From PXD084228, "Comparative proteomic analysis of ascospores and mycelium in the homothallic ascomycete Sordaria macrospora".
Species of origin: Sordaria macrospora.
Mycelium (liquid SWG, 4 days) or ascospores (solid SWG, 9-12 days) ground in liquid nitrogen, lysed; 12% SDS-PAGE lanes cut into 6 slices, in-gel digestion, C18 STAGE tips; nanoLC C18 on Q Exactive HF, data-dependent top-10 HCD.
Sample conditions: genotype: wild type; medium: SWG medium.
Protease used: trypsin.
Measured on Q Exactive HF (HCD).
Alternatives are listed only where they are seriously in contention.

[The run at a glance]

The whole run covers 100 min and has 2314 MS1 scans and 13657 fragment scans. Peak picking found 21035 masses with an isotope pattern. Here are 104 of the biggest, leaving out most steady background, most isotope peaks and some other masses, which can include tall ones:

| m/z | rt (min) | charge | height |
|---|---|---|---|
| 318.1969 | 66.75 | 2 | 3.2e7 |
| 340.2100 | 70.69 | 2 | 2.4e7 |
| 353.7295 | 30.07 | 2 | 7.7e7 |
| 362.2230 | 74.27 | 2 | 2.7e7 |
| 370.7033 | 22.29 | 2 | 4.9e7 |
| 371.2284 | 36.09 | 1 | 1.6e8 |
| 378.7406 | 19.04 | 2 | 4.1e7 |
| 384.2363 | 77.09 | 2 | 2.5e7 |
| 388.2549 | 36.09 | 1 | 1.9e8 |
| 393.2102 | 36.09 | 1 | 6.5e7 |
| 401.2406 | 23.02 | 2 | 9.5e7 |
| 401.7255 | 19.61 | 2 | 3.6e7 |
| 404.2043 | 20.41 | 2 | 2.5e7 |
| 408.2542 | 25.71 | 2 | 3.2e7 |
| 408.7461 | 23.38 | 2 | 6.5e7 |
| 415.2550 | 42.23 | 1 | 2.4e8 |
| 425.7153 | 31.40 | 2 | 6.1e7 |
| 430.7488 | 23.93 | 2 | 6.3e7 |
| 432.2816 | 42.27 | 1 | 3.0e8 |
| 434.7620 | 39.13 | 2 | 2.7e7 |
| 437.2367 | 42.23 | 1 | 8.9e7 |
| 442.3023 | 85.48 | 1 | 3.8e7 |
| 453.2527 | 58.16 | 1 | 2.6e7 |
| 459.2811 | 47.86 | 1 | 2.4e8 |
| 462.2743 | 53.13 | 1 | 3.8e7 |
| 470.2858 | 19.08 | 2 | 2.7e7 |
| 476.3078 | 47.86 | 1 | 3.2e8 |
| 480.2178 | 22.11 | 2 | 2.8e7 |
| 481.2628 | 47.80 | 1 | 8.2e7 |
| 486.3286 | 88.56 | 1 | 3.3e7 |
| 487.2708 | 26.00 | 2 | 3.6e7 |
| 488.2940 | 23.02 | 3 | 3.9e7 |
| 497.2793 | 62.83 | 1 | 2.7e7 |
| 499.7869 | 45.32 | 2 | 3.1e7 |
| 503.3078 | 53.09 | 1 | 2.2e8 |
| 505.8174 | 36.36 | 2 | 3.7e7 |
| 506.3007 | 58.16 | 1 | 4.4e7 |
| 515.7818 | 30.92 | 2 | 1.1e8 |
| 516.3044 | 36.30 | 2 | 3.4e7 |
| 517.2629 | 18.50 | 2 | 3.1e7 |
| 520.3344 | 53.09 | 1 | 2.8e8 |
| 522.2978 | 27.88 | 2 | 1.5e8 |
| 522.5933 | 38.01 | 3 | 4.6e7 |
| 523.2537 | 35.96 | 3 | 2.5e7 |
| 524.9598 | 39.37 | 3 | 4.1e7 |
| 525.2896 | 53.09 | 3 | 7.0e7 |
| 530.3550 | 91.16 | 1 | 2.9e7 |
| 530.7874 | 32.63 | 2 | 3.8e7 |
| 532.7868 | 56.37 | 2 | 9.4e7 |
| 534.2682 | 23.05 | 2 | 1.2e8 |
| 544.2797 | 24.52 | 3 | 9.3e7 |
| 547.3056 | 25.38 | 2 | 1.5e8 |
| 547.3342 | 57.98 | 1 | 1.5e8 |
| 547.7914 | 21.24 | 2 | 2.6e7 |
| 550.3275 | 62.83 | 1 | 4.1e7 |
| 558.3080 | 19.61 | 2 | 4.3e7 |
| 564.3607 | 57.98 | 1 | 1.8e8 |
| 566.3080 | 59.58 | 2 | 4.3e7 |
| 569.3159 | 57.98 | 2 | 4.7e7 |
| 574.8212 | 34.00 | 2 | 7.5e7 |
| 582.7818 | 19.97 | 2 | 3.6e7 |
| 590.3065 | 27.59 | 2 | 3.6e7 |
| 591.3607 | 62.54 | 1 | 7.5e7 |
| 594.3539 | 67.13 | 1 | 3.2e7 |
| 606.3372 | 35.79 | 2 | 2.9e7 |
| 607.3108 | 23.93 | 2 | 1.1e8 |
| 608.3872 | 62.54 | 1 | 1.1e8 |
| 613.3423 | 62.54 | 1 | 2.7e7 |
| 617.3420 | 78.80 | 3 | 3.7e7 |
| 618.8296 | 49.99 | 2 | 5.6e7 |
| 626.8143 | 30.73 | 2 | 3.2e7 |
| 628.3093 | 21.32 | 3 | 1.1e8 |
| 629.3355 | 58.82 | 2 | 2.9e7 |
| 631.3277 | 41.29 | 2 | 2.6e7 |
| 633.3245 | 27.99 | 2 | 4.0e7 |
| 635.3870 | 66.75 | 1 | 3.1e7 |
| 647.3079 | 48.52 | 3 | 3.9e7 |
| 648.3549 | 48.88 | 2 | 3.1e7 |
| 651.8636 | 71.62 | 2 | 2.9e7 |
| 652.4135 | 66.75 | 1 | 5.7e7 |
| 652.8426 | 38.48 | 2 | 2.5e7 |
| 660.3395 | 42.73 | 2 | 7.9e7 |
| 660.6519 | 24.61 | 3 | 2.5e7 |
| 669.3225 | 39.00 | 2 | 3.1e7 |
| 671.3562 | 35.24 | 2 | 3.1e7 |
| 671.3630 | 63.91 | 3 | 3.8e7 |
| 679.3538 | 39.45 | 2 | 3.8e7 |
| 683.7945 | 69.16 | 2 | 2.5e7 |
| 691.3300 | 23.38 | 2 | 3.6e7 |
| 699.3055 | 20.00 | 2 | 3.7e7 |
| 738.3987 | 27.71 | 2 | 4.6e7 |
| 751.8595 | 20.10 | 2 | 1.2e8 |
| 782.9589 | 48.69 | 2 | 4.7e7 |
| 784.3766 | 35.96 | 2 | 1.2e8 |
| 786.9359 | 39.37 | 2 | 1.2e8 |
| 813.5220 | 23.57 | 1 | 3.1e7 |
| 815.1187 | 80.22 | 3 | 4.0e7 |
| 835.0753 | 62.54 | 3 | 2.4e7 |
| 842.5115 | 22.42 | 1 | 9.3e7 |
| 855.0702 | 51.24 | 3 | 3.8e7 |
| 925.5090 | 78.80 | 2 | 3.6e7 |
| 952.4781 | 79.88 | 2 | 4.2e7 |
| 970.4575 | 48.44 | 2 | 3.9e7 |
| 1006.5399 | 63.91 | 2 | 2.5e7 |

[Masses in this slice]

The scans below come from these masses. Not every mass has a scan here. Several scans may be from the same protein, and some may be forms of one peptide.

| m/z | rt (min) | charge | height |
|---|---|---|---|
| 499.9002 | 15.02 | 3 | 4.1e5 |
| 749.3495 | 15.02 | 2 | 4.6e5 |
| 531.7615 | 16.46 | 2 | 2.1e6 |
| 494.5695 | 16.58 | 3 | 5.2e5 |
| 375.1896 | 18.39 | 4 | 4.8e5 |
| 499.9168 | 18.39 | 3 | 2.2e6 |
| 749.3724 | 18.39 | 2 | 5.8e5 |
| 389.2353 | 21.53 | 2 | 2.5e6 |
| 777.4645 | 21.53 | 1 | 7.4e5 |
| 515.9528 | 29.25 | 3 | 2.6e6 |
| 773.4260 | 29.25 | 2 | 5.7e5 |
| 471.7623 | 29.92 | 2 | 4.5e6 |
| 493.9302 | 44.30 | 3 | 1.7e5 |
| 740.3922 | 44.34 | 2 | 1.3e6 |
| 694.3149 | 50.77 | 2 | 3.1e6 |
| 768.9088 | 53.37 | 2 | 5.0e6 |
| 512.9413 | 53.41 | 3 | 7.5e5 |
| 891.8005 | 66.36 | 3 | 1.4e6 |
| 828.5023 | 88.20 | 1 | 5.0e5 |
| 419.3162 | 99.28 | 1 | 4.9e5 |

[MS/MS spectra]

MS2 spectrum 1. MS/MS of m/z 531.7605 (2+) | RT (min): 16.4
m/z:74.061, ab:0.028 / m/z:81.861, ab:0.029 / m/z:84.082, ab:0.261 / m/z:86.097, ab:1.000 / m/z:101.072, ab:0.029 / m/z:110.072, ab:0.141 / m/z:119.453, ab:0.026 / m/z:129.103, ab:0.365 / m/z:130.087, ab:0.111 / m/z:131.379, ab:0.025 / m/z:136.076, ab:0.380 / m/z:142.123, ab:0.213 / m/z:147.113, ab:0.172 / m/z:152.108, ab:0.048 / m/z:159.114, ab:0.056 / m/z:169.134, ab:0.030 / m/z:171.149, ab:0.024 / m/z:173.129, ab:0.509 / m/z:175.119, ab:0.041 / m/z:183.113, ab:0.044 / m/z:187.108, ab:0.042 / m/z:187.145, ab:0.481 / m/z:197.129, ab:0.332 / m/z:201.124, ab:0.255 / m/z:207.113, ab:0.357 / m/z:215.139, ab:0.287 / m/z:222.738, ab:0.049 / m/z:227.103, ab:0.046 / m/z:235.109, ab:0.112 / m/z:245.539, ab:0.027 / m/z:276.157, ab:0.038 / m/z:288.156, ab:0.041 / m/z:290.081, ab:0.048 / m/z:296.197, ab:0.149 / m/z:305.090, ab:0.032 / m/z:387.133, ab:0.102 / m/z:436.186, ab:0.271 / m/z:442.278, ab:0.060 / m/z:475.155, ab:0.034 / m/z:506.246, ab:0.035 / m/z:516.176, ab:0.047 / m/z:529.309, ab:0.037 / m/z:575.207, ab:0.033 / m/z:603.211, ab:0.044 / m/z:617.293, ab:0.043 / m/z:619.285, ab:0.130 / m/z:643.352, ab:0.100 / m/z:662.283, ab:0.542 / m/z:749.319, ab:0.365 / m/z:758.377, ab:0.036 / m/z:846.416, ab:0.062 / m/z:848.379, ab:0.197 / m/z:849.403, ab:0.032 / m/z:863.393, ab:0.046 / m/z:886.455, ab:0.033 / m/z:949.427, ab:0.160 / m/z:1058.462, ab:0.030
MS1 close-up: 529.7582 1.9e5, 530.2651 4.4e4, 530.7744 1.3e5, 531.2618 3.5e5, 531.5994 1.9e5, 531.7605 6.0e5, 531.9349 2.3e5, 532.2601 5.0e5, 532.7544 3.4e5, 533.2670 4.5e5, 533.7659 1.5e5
Likeliest peptide: ITVSPEC[Carbamidomethyl]EK
Certainty: 99%
Other possibilities: n/a
From: phenylalanine--tRNA ligase (SMACR_05125, A0A8S8ZUV8)
Labelled peaks: 86.097 L/I immonium, 662.283 y5, 173.129 internal TV-CO, 187.145 a2, 129.103 y1-H2O, 749.319 y6, 197.129 b2-H2O, 215.139 b2, 436.186 y3, 84.082 K-NH3 immonium, 201.124 internal TV, 848.379 y7, 147.113 y1, 949.427 y8, 296.197 b3-H2O, 130.087 y1-NH3, 387.133 internal PEC[Carbamidomethyl], 159.114 internal VS-CO, 290.081 internal EC[Carbamidomethyl], 516.176 internal PEC[Carbamidomethyl]E, 227.103 internal PE, 183.113 internal TV-H2O, 187.108 internal VS, 288.156 internal TVS, 276.157 y2, 74.061 T immonium

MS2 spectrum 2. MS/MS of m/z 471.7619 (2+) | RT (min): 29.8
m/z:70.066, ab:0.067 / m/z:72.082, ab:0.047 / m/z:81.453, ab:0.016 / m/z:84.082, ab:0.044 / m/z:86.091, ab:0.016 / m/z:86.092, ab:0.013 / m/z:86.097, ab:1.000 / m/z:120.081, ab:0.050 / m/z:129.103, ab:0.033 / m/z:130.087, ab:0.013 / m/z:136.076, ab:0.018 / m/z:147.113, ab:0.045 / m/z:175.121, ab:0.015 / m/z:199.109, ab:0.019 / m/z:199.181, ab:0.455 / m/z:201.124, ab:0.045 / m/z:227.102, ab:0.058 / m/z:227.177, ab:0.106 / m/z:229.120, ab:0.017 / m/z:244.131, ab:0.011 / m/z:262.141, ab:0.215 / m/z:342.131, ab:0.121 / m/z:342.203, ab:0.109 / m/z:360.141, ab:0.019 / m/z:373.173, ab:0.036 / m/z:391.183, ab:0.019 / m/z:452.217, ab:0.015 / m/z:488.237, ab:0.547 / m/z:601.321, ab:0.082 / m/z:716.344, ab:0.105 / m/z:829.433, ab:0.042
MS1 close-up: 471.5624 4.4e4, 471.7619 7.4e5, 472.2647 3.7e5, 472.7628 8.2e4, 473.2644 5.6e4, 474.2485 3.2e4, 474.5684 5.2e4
Likeliest peptide: LLDIPEDK
Certainty: 99%
Other possibilities: n/a
From: phenylalanine--tRNA ligase (SMACR_05125, A0A8S8ZUV8)
Labelled peaks: 86.097 L/I immonium, 488.237 y4, 199.181 a2, 262.141 y2, 342.131 internal PED, 342.203 b3, 227.177 b2, 716.344 y6, 601.321 y5, 70.066 P immonium, 227.102 internal PE, 201.124 internal LD-CO, 147.113 y1, 84.082 K-NH3 immonium, 829.433 y7, 373.173 y3-H2O, 129.103 y1-H2O, 391.183 y3, 199.109 internal PE-CO, 229.120 internal LD, 130.087 y1-NH3, 244.131 y2-H2O

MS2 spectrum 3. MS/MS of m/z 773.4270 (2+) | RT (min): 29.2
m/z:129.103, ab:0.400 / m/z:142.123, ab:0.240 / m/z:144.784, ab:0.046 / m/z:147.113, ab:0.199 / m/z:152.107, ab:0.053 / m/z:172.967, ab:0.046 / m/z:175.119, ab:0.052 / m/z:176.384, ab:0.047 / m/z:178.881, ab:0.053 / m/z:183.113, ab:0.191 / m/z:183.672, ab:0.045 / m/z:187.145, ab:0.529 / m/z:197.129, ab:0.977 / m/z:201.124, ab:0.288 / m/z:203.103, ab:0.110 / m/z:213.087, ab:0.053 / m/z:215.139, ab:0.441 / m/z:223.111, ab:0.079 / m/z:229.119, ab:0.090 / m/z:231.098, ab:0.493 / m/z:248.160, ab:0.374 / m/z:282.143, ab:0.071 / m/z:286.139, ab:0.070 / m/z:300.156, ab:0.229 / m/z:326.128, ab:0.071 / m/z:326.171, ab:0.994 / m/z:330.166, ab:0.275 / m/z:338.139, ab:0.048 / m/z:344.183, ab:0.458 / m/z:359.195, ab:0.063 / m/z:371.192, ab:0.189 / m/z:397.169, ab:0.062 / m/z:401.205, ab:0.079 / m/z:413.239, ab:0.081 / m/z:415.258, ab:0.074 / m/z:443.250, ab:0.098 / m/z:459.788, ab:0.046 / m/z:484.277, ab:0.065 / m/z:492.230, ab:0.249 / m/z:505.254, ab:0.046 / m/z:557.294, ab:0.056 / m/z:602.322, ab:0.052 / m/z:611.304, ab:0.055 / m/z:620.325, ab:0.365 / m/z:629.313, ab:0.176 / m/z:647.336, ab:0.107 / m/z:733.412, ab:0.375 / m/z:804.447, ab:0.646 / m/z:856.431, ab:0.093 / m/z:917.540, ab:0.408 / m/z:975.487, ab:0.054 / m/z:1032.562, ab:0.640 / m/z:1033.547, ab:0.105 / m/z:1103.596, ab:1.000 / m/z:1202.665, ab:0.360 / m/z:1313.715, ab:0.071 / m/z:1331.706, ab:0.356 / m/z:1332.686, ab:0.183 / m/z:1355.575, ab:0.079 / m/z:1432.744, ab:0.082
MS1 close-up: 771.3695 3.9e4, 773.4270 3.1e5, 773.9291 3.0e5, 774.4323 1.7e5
Likeliest peptide: ITEVADIALKDETK
Certainty: 99%
Other possibilities: n/a
From: phenylalanine--tRNA ligase (SMACR_05125, A0A8S8ZUV8)
Labelled peaks: 1103.596 y10, 326.171 b3-H2O, 197.129 b2-H2O, 804.447 y7, 1032.562 y9, 187.145 a2, 231.098 internal TE, 344.183 b3, 215.139 b2, 917.540 y8, 129.103 y1-H2O, 733.412 y6, 248.160 y2, 620.325 y5, 1202.665 y11, 1331.706 y12, 201.124 internal EV-CO, 330.166 internal TEV, 492.230 y4, 300.156 internal EVA, 147.113 y1, 371.192 internal ADIA, 629.313 b6, 203.103 internal TE-CO, 443.250 b4, 229.119 internal EV, 1432.744 y13, 413.239 internal DIAL, 401.205 internal TEVA, 415.258 a4, 282.143 internal EVA-H2O, 286.139 internal VAD, 359.195 y3-H2O, 611.304 b6-H2O, 213.087 internal TE-H2O, 602.322 y5-H2O

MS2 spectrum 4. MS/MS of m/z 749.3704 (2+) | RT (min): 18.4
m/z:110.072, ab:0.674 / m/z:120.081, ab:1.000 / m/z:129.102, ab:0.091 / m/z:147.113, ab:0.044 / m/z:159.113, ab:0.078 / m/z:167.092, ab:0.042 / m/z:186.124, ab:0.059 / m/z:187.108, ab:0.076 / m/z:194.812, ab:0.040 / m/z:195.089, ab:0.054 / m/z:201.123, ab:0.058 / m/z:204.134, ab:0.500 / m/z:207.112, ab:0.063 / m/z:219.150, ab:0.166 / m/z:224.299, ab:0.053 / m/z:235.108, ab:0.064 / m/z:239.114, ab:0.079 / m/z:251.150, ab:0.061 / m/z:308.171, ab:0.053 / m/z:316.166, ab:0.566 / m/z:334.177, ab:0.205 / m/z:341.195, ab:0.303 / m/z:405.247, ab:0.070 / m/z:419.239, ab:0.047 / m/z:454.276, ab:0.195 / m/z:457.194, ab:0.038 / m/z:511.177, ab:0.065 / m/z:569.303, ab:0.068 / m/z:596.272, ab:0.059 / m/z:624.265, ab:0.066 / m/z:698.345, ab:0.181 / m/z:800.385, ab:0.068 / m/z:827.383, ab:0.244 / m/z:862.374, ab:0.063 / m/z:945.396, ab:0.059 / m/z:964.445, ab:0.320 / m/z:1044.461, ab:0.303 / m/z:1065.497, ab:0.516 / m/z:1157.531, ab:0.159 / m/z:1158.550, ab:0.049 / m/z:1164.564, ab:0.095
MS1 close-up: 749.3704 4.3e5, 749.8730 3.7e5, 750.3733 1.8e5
Likeliest peptide: VSFVTHEEDLHGK
Certainty: 99%
Other possibilities: n/a
From: phenylalanine--tRNA ligase (SMACR_05125, A0A8S8ZUV8)
Labelled peaks: 120.081 F immonium, 110.072 H immonium, 316.166 b3-H2O, 1065.497 y9, 204.134 y2, 964.445 y8, 341.195 y3, 1044.461 b9, 827.383 y7, 334.177 b3, 454.276 y4, 698.345 y6, 1157.531 b10, 1164.564 y10, 129.102 y1-H2O, 239.114 internal TH, 159.113 a2, 187.108 b2, 569.303 y5, 800.385 b7, 511.177 internal HEED, 235.108 internal SF, 207.112 internal SF-CO, 251.150 internal LH, 186.124 y2-H2O, 201.123 internal VT, 195.089 internal HG, 308.171 internal LHG, 147.113 y1, 167.092 internal HG-CO

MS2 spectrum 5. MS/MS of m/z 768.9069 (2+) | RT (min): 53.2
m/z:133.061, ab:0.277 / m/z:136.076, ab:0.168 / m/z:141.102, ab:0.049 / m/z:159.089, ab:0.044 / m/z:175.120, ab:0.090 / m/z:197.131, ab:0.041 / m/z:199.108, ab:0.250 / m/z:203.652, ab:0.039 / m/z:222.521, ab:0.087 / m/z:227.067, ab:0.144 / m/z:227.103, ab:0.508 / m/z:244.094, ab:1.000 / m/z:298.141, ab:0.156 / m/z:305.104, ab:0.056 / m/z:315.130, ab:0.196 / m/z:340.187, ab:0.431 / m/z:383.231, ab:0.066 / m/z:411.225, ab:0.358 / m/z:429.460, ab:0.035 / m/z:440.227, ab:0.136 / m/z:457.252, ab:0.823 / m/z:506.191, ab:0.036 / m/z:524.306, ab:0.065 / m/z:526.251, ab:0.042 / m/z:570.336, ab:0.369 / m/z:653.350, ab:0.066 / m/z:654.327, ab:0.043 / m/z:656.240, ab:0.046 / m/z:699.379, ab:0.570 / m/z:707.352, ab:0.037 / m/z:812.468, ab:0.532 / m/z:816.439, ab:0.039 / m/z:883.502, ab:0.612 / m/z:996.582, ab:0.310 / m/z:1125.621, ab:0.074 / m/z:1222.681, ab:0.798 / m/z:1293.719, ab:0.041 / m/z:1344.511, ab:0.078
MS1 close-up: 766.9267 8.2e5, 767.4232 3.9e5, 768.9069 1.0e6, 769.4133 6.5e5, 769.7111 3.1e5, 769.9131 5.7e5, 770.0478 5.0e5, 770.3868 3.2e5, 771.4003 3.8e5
Likeliest peptide: DQAPELAIEIPANR
Certainty: 99%
Other possibilities: n/a
From: phenylalanine--tRNA ligase (SMACR_05125, A0A8S8ZUV8)
Labelled peaks: 244.094 b2, 457.252 y4, 1222.681 y11, 883.502 y8, 699.379 y6, 812.468 y7, 227.103 internal PE, 340.187 internal PEL, 570.336 y5, 411.225 internal APEL, 996.582 y9, 199.108 internal PE-CO, 315.130 b3, 298.141 internal APE, 227.067 b2-NH3, 440.227 y4-NH3, 175.120 y1, 1125.621 y10, 653.350 internal PELAIE, 524.306 internal PELAI, 1293.719 y12

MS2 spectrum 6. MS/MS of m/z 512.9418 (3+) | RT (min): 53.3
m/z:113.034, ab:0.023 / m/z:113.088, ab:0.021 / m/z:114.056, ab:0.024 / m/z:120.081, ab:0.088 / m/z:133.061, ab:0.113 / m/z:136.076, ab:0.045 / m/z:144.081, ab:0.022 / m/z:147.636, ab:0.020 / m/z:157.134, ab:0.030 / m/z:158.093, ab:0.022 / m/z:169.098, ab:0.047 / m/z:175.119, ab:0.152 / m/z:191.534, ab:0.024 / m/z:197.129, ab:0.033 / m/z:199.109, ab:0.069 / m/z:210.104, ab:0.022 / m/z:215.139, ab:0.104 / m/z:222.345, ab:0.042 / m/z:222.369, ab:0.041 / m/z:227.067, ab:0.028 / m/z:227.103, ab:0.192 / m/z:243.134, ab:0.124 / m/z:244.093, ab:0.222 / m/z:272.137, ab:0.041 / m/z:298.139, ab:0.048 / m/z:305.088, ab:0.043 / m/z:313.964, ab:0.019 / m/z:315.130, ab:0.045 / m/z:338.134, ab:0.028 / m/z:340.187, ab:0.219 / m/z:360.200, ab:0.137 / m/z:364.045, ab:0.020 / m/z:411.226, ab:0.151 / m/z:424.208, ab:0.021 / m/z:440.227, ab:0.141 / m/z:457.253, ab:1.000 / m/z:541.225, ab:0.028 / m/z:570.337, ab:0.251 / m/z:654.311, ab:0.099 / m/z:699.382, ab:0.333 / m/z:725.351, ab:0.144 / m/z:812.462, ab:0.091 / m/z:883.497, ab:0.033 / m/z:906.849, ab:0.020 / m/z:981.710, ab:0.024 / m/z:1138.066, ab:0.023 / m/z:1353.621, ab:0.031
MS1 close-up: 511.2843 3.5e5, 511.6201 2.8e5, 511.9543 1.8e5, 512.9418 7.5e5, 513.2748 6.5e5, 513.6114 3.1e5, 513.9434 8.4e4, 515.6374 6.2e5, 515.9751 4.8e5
The same neutral mass as scan 5, at another charge and at about the same time. Shared peaks include that scan's b2, b3, y1, y4, y5, y6, y7 and y8.
Likeliest peptide: DQAPELAIEIPANR
Certainty: 99%
Other possibilities: n/a
From: phenylalanine--tRNA ligase (SMACR_05125, A0A8S8ZUV8)
Labelled peaks: 457.253 y4, 699.382 y6, 570.337 y5, 244.093 b2, 340.187 internal PEL, 227.103 internal PE, 175.119 y1, 411.226 internal APEL, 725.351 b7, 440.227 y4-NH3, 360.200 y3, 243.134 internal EL, 215.139 internal EL-CO, 654.311 b6, 812.462 y7, 199.109 internal PE-CO, 298.139 internal APE, 169.098 internal AP, 315.130 b3, 272.137 y2-NH3, 883.497 y8, 227.067 b2-NH3, 541.225 b5, 158.093 y1-NH3

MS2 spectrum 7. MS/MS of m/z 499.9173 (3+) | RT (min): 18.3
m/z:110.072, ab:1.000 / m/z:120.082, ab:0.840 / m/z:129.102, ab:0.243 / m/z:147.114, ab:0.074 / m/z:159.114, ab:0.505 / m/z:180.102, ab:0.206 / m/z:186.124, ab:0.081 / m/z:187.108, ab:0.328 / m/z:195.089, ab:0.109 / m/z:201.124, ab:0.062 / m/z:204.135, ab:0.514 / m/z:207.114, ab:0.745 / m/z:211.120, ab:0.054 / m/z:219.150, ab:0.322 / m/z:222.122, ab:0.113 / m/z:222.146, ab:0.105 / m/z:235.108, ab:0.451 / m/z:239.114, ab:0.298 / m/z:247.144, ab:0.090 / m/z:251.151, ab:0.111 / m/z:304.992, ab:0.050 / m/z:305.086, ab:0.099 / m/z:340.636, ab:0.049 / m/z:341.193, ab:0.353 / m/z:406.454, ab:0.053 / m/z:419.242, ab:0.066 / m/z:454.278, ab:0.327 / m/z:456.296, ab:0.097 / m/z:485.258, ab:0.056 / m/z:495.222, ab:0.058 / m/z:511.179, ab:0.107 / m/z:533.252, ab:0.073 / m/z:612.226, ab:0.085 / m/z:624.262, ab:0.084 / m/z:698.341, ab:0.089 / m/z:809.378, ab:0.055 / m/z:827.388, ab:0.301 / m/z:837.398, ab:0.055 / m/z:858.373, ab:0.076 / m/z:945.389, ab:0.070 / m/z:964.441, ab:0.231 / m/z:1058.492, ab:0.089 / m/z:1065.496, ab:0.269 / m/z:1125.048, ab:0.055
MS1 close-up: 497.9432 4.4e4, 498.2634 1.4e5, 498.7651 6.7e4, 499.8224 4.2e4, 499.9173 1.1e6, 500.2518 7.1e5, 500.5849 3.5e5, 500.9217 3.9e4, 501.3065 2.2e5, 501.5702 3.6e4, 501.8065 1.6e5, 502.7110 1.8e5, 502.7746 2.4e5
Same neutral mass as scan 4, in a different charge state and at about the same time. Recurring here: scan 4's y1, y2, y3, y4, y6, y7, y8 and y9.
Likeliest peptide: VSFVTHEEDLHGK
Certainty: 99%
Other possibilities: n/a
From: phenylalanine--tRNA ligase (SMACR_05125, A0A8S8ZUV8)
Labelled peaks: 110.072 H immonium, 120.082 F immonium, 207.114 internal SF-CO, 204.135 y2, 159.114 a2, 235.108 internal SF, 341.193 y3, 187.108 b2, 454.278 y4, 219.150 internal FV-CO, 827.388 y7, 239.114 internal TH, 1065.496 y9, 129.102 y1-H2O, 964.441 y8, 251.151 internal LH, 195.089 internal HG, 511.179 internal HEED, 247.144 internal FV, 698.341 y6, 186.124 y2-H2O, 147.114 y1, 533.252 y9^2, 201.124 internal VT, 495.222 internal EDLH, 809.378 y7-H2O, 211.120 internal TH-CO

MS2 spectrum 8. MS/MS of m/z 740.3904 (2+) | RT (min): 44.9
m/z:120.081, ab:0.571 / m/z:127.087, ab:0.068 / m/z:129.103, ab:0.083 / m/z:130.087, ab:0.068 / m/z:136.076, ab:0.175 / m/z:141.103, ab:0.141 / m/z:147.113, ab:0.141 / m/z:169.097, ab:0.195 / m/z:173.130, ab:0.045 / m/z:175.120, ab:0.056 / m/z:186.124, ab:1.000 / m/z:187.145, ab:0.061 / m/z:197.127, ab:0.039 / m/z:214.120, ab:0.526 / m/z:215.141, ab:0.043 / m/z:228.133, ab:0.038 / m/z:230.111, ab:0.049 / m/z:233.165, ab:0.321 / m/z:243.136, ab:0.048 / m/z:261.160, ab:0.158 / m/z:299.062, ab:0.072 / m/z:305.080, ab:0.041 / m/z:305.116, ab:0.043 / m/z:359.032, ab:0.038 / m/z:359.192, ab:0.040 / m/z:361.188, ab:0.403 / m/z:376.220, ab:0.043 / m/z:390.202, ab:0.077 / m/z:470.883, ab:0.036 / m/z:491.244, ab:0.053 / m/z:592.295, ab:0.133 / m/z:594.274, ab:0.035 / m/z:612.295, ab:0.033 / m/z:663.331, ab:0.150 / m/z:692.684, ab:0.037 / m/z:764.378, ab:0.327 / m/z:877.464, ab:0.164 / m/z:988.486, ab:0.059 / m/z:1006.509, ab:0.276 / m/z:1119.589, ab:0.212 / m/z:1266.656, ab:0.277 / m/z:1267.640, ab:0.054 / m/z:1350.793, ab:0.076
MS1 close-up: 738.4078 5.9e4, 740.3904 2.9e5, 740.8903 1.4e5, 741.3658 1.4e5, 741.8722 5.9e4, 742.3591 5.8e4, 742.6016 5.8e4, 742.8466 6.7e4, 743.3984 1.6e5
Likeliest peptide: NVFIEITATDQTK
Certainty: 99%
Other possibilities: n/a
From: phenylalanine--tRNA ligase (SMACR_05125, A0A8S8ZUV8)
Labelled peaks: 186.124 a2, 120.081 F immonium, 214.120 b2, 361.188 b3, 764.378 y7, 233.165 internal FI-CO, 1266.656 y11, 1006.509 y9, 1119.589 y10, 877.464 y8, 261.160 internal FI, 663.331 y6, 147.113 y1, 592.295 y5, 129.103 y1-H2O, 390.202 internal FIE, 130.087 y1-NH3, 187.145 internal IT-CO, 988.486 y9-H2O, 491.244 y4, 243.136 internal IE, 376.220 y3, 215.141 internal IT, 359.192 y3-NH3, 197.127 internal IT-H2O

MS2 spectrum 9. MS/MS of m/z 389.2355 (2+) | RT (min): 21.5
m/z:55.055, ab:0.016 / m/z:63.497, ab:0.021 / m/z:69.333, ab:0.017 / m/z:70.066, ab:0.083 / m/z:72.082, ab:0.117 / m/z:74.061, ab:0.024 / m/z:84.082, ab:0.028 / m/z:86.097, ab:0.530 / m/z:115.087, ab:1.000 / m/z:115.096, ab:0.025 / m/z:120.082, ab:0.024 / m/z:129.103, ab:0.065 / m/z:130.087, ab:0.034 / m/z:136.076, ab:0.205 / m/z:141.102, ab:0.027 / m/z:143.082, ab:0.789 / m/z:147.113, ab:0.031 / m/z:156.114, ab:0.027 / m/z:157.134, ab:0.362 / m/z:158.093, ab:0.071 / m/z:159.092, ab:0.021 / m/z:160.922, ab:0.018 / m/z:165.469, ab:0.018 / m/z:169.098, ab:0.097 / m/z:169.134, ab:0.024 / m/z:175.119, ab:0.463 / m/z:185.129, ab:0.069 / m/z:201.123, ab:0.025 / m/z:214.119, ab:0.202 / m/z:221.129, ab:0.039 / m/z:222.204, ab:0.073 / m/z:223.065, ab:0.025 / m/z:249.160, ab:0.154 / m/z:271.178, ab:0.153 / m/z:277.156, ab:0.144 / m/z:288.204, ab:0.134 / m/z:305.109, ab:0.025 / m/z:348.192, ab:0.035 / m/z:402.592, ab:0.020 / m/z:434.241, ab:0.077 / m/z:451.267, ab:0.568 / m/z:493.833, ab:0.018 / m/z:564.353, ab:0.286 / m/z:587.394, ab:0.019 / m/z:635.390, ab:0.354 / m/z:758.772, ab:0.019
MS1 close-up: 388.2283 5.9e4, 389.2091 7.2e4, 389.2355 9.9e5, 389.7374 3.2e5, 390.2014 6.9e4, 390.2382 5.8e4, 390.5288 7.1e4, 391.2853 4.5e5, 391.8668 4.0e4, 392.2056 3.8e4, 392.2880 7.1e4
Likeliest peptide: AAAIYLR
Certainty: 99%
Other possibilities: n/a
From: phenylalanine--tRNA ligase (SMACR_05125, A0A8S8ZUV8)
Labelled peaks: 115.087 a2, 143.082 b2, 451.267 y3, 86.097 L/I immonium, 175.119 y1, 157.134 internal AI-CO, 635.390 y5, 564.353 y4, 136.076 Y immonium, 214.119 b3, 249.160 internal IY-CO, 271.178 y2-NH3, 277.156 internal IY, 288.204 y2, 434.241 y3-NH3, 158.093 y1-NH3, 185.129 internal AI, 348.192 internal AIY

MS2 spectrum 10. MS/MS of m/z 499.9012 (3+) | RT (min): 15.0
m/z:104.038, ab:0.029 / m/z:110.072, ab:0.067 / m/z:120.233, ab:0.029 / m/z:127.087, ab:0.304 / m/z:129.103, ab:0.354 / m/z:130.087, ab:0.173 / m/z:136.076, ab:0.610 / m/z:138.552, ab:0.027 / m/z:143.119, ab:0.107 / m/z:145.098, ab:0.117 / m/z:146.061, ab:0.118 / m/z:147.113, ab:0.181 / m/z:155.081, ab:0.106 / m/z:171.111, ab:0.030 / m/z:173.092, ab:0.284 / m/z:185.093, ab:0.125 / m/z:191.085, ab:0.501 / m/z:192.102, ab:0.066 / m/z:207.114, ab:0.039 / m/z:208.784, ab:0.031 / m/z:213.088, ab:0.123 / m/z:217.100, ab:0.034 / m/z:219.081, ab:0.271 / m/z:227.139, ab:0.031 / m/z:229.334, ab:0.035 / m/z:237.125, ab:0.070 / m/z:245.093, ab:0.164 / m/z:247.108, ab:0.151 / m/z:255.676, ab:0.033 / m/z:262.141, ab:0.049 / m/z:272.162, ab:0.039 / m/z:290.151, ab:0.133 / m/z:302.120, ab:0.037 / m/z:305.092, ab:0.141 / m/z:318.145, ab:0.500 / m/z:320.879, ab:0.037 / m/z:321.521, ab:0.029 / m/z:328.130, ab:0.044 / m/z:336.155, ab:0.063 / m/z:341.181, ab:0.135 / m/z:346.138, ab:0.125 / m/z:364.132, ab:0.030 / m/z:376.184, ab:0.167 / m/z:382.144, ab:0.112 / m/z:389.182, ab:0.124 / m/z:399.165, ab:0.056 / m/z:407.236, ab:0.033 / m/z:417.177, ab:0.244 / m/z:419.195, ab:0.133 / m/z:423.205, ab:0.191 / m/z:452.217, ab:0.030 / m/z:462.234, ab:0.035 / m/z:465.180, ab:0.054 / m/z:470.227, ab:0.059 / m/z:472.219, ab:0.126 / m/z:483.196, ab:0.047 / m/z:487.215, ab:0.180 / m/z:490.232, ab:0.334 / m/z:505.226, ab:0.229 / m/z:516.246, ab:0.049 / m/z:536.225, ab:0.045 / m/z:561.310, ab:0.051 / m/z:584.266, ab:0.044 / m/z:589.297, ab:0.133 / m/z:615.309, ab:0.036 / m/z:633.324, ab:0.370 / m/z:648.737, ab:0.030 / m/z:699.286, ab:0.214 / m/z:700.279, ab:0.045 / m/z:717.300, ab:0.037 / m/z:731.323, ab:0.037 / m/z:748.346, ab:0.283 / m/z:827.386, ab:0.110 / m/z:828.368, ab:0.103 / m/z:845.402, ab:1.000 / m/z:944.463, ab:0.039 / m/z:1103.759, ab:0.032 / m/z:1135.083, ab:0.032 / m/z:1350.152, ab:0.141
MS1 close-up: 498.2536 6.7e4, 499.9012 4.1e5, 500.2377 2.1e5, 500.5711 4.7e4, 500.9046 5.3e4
Likeliest peptide: M[Oxidation]AYTAVPDKENDK
Certainty: 99%
Other possibilities: n/a
From: phenylalanine--tRNA ligase (SMACR_05125, A0A8S8ZUV8)
Labelled peaks: 845.402 y7, 136.076 Y immonium, 191.085 a2, 318.145 b3-CH4SO, 633.324 y5, 129.103 y1-H2O, 490.232 b5-CH4SO, 173.092 internal TA, 748.346 y6, 219.081 b2, 505.226 y4, 423.205 y7^2, 147.113 y1, 487.215 y4-H2O, 130.087 y1-NH3, 376.184 y3, 341.181 internal PDK, 419.195 b4-CH4SO, 589.297 b6-CH4SO, 185.093 internal PD-CO, 213.088 internal PD, 145.098 internal TA-CO, 382.144 b3, 827.386 y7-H2O, 155.081 b2-CH4SO, 828.368 y7-NH3, 336.155 internal AYT, 470.227 internal PDKE, 465.180 b4-H2O, 262.141 y2, 483.196 b4, 584.266 internal PDKEN, 272.162 internal TAV, 944.463 y8, 731.323 y6-NH3, 615.309 y5-H2O, 364.132 b3-H2O

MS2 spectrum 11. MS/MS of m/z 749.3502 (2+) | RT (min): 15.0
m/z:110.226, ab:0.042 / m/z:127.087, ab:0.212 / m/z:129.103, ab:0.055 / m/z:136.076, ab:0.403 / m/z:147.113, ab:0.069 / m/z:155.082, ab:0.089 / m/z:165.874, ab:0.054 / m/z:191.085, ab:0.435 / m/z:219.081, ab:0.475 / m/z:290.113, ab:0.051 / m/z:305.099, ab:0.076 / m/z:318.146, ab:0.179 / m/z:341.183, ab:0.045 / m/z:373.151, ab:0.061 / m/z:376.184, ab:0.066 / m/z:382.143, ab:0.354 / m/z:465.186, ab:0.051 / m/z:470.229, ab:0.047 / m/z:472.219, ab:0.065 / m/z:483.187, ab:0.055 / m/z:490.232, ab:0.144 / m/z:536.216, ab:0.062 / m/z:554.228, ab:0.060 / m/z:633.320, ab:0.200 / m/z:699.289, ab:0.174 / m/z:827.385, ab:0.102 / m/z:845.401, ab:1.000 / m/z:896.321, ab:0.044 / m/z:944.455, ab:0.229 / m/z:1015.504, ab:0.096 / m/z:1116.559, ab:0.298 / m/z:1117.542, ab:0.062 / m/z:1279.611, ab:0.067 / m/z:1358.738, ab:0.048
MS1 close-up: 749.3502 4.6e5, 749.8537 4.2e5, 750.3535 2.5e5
Same neutral mass as scan 10, at another charge and at about the same time. Recurring here: that scan's b2, b3, b4, y1, y3, y5, y7 and y8.
Likeliest peptide: M[Oxidation]AYTAVPDKENDK
Certainty: 99%
Other possibilities: n/a
From: phenylalanine--tRNA ligase (SMACR_05125, A0A8S8ZUV8)
Labelled peaks: 845.401 y7, 219.081 b2, 191.085 a2, 136.076 Y immonium, 382.143 b3, 1116.559 y10, 944.455 y8, 633.320 y5, 318.146 b3-CH4SO, 490.232 b5-CH4SO, 827.385 y7-H2O, 1015.504 y9, 155.082 b2-CH4SO, 147.113 y1, 1279.611 y11, 376.184 y3, 536.216 b5-H2O, 554.228 b5, 129.103 y1-H2O, 483.187 b4, 465.186 b4-H2O, 341.183 internal PDK

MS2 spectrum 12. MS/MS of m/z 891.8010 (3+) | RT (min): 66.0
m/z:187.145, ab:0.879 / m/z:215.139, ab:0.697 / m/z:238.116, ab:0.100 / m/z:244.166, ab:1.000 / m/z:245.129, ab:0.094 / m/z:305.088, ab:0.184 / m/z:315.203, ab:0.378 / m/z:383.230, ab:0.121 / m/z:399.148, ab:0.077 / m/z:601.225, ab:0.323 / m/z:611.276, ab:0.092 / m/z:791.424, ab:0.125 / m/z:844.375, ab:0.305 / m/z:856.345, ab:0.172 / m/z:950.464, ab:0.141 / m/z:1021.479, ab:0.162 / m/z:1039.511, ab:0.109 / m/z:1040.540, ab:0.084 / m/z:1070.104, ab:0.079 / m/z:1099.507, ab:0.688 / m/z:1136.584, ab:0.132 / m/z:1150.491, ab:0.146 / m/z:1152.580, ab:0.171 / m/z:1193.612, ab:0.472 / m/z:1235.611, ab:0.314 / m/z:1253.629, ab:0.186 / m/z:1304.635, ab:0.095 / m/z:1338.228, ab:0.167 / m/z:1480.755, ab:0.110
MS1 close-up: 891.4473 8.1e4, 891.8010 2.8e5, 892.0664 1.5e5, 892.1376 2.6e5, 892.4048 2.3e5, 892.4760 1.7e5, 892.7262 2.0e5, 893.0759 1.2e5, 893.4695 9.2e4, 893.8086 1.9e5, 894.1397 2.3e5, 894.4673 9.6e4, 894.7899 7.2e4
Likeliest peptide: TLVSIGTHDLDTVQGPFTYEALAPK
Certainty: 90%
Other possibilities: n/a
From: phenylalanine--tRNA ligase (SMACR_05125, A0A8S8ZUV8)
Labelled peaks: 244.166 y2, 187.145 a2, 215.139 b2, 1193.612 y11, 315.203 y3, 1235.611 b12-H2O, 1253.629 b12, 1152.580 b11, 1136.584 y10, 791.424 y7, 383.230 b4-H2O, 1480.755 b14, 1304.635 y12-NH3, 245.129 internal PF

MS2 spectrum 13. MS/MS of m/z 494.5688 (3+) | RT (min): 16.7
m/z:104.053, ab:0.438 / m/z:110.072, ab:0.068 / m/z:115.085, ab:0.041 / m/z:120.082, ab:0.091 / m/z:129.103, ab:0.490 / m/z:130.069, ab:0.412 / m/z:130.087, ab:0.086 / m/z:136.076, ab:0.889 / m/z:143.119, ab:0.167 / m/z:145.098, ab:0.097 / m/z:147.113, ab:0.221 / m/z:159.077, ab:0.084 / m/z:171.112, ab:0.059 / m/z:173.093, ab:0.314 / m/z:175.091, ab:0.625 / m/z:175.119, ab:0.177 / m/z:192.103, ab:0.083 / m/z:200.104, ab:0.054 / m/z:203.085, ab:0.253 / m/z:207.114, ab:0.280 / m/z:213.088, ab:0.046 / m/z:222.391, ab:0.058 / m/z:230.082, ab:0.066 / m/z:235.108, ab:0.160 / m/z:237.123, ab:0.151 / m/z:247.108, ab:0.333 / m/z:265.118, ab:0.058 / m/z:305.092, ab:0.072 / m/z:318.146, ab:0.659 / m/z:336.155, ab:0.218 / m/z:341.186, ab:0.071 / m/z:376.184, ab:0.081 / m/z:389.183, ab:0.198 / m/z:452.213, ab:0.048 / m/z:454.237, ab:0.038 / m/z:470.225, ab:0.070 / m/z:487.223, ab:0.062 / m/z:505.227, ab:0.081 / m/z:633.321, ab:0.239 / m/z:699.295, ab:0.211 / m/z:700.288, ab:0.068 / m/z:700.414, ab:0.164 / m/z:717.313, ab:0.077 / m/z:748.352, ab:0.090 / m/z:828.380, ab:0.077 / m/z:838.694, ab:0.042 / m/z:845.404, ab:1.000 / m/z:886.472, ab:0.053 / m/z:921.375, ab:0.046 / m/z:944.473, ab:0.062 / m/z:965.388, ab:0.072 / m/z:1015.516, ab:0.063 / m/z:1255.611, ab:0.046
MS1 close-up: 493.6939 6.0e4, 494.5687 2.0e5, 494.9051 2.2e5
Compared with scan 10, the neutral mass is about 16.00 Da lighter. The peaks in common include scan 10's y1, y3, y4, y5, y6, y7 and y8. Shifted by that mass: scan 10's b2 to 203.085.
Likeliest peptide: MAYTAVPDKENDK
Certainty: 99%
Other possibilities: n/a
From: phenylalanine--tRNA ligase (SMACR_05125, A0A8S8ZUV8)
Labelled peaks: 845.404 y7, 136.076 Y immonium, 318.146 internal AYT-H2O, 175.091 a2, 129.103 y1-H2O, 104.053 M immonium, 247.108 internal YT-H2O, 173.093 internal TA, 207.114 internal AY-CO, 203.085 b2, 633.321 y5, 147.113 y1, 336.155 internal AYT, 699.295 internal PDKEND, 143.119 internal AV-CO, 235.108 internal AY, 237.123 internal YT-CO, 145.098 internal TA-CO, 748.352 y6, 130.087 y1-NH3, 376.184 y3, 505.227 y4, 828.380 y7-NH3, 341.186 internal PDK, 470.225 internal PDKE, 1015.516 y9, 944.473 y8, 487.223 y4-H2O, 171.112 internal AV, 265.118 internal YT, 213.088 internal PD

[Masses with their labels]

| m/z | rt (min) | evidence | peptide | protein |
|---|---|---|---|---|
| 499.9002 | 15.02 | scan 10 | M[Oxidation]AYTAVPDKENDK | phenylalanine--tRNA ligase (A0A8S8ZUV8) |
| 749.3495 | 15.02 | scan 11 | M[Oxidation]AYTAVPDKENDK | phenylalanine--tRNA ligase (A0A8S8ZUV8) |
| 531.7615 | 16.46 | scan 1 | ITVSPEC[Carbamidomethyl]EK | phenylalanine--tRNA ligase (A0A8S8ZUV8) |
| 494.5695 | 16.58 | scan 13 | MAYTAVPDKENDK | phenylalanine--tRNA ligase (A0A8S8ZUV8) |
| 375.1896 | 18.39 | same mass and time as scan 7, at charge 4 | VSFVTHEEDLHGK | phenylalanine--tRNA ligase (A0A8S8ZUV8) |
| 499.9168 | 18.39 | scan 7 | VSFVTHEEDLHGK | phenylalanine--tRNA ligase (A0A8S8ZUV8) |
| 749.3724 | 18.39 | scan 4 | VSFVTHEEDLHGK | phenylalanine--tRNA ligase (A0A8S8ZUV8) |
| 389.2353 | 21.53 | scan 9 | AAAIYLR | phenylalanine--tRNA ligase (A0A8S8ZUV8) |
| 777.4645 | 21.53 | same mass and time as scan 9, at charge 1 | AAAIYLR | phenylalanine--tRNA ligase (A0A8S8ZUV8) |
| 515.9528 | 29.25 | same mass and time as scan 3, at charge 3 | ITEVADIALKDETK | phenylalanine--tRNA ligase (A0A8S8ZUV8) |
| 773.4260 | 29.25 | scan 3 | ITEVADIALKDETK | phenylalanine--tRNA ligase (A0A8S8ZUV8) |
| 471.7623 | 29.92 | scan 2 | LLDIPEDK | phenylalanine--tRNA ligase (A0A8S8ZUV8) |
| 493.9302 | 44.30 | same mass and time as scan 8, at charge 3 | NVFIEITATDQTK | phenylalanine--tRNA ligase (A0A8S8ZUV8) |
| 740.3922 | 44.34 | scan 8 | NVFIEITATDQTK | phenylalanine--tRNA ligase (A0A8S8ZUV8) |
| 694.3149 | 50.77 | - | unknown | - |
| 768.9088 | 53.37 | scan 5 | DQAPELAIEIPANR | phenylalanine--tRNA ligase (A0A8S8ZUV8) |
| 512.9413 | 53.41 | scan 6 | DQAPELAIEIPANR | phenylalanine--tRNA ligase (A0A8S8ZUV8) |
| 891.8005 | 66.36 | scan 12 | TLVSIGTHDLDTVQGPFTYEALAPK | phenylalanine--tRNA ligase (A0A8S8ZUV8) |
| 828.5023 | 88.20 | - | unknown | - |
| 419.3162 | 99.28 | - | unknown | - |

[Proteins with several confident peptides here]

- Scans 1, 2, 3, 4, 5, 6, 7, 8, 9, 10, 11, 12 and 13: 9 peptides of phenylalanine--tRNA ligase (SMACR_05125, A0A8S8ZUV8). These scans cover residues 48-61, 88-95, 99-107, 146-170, 241-253, 326-338, 468-481, 518-530 and 563-569 of its 608 residues.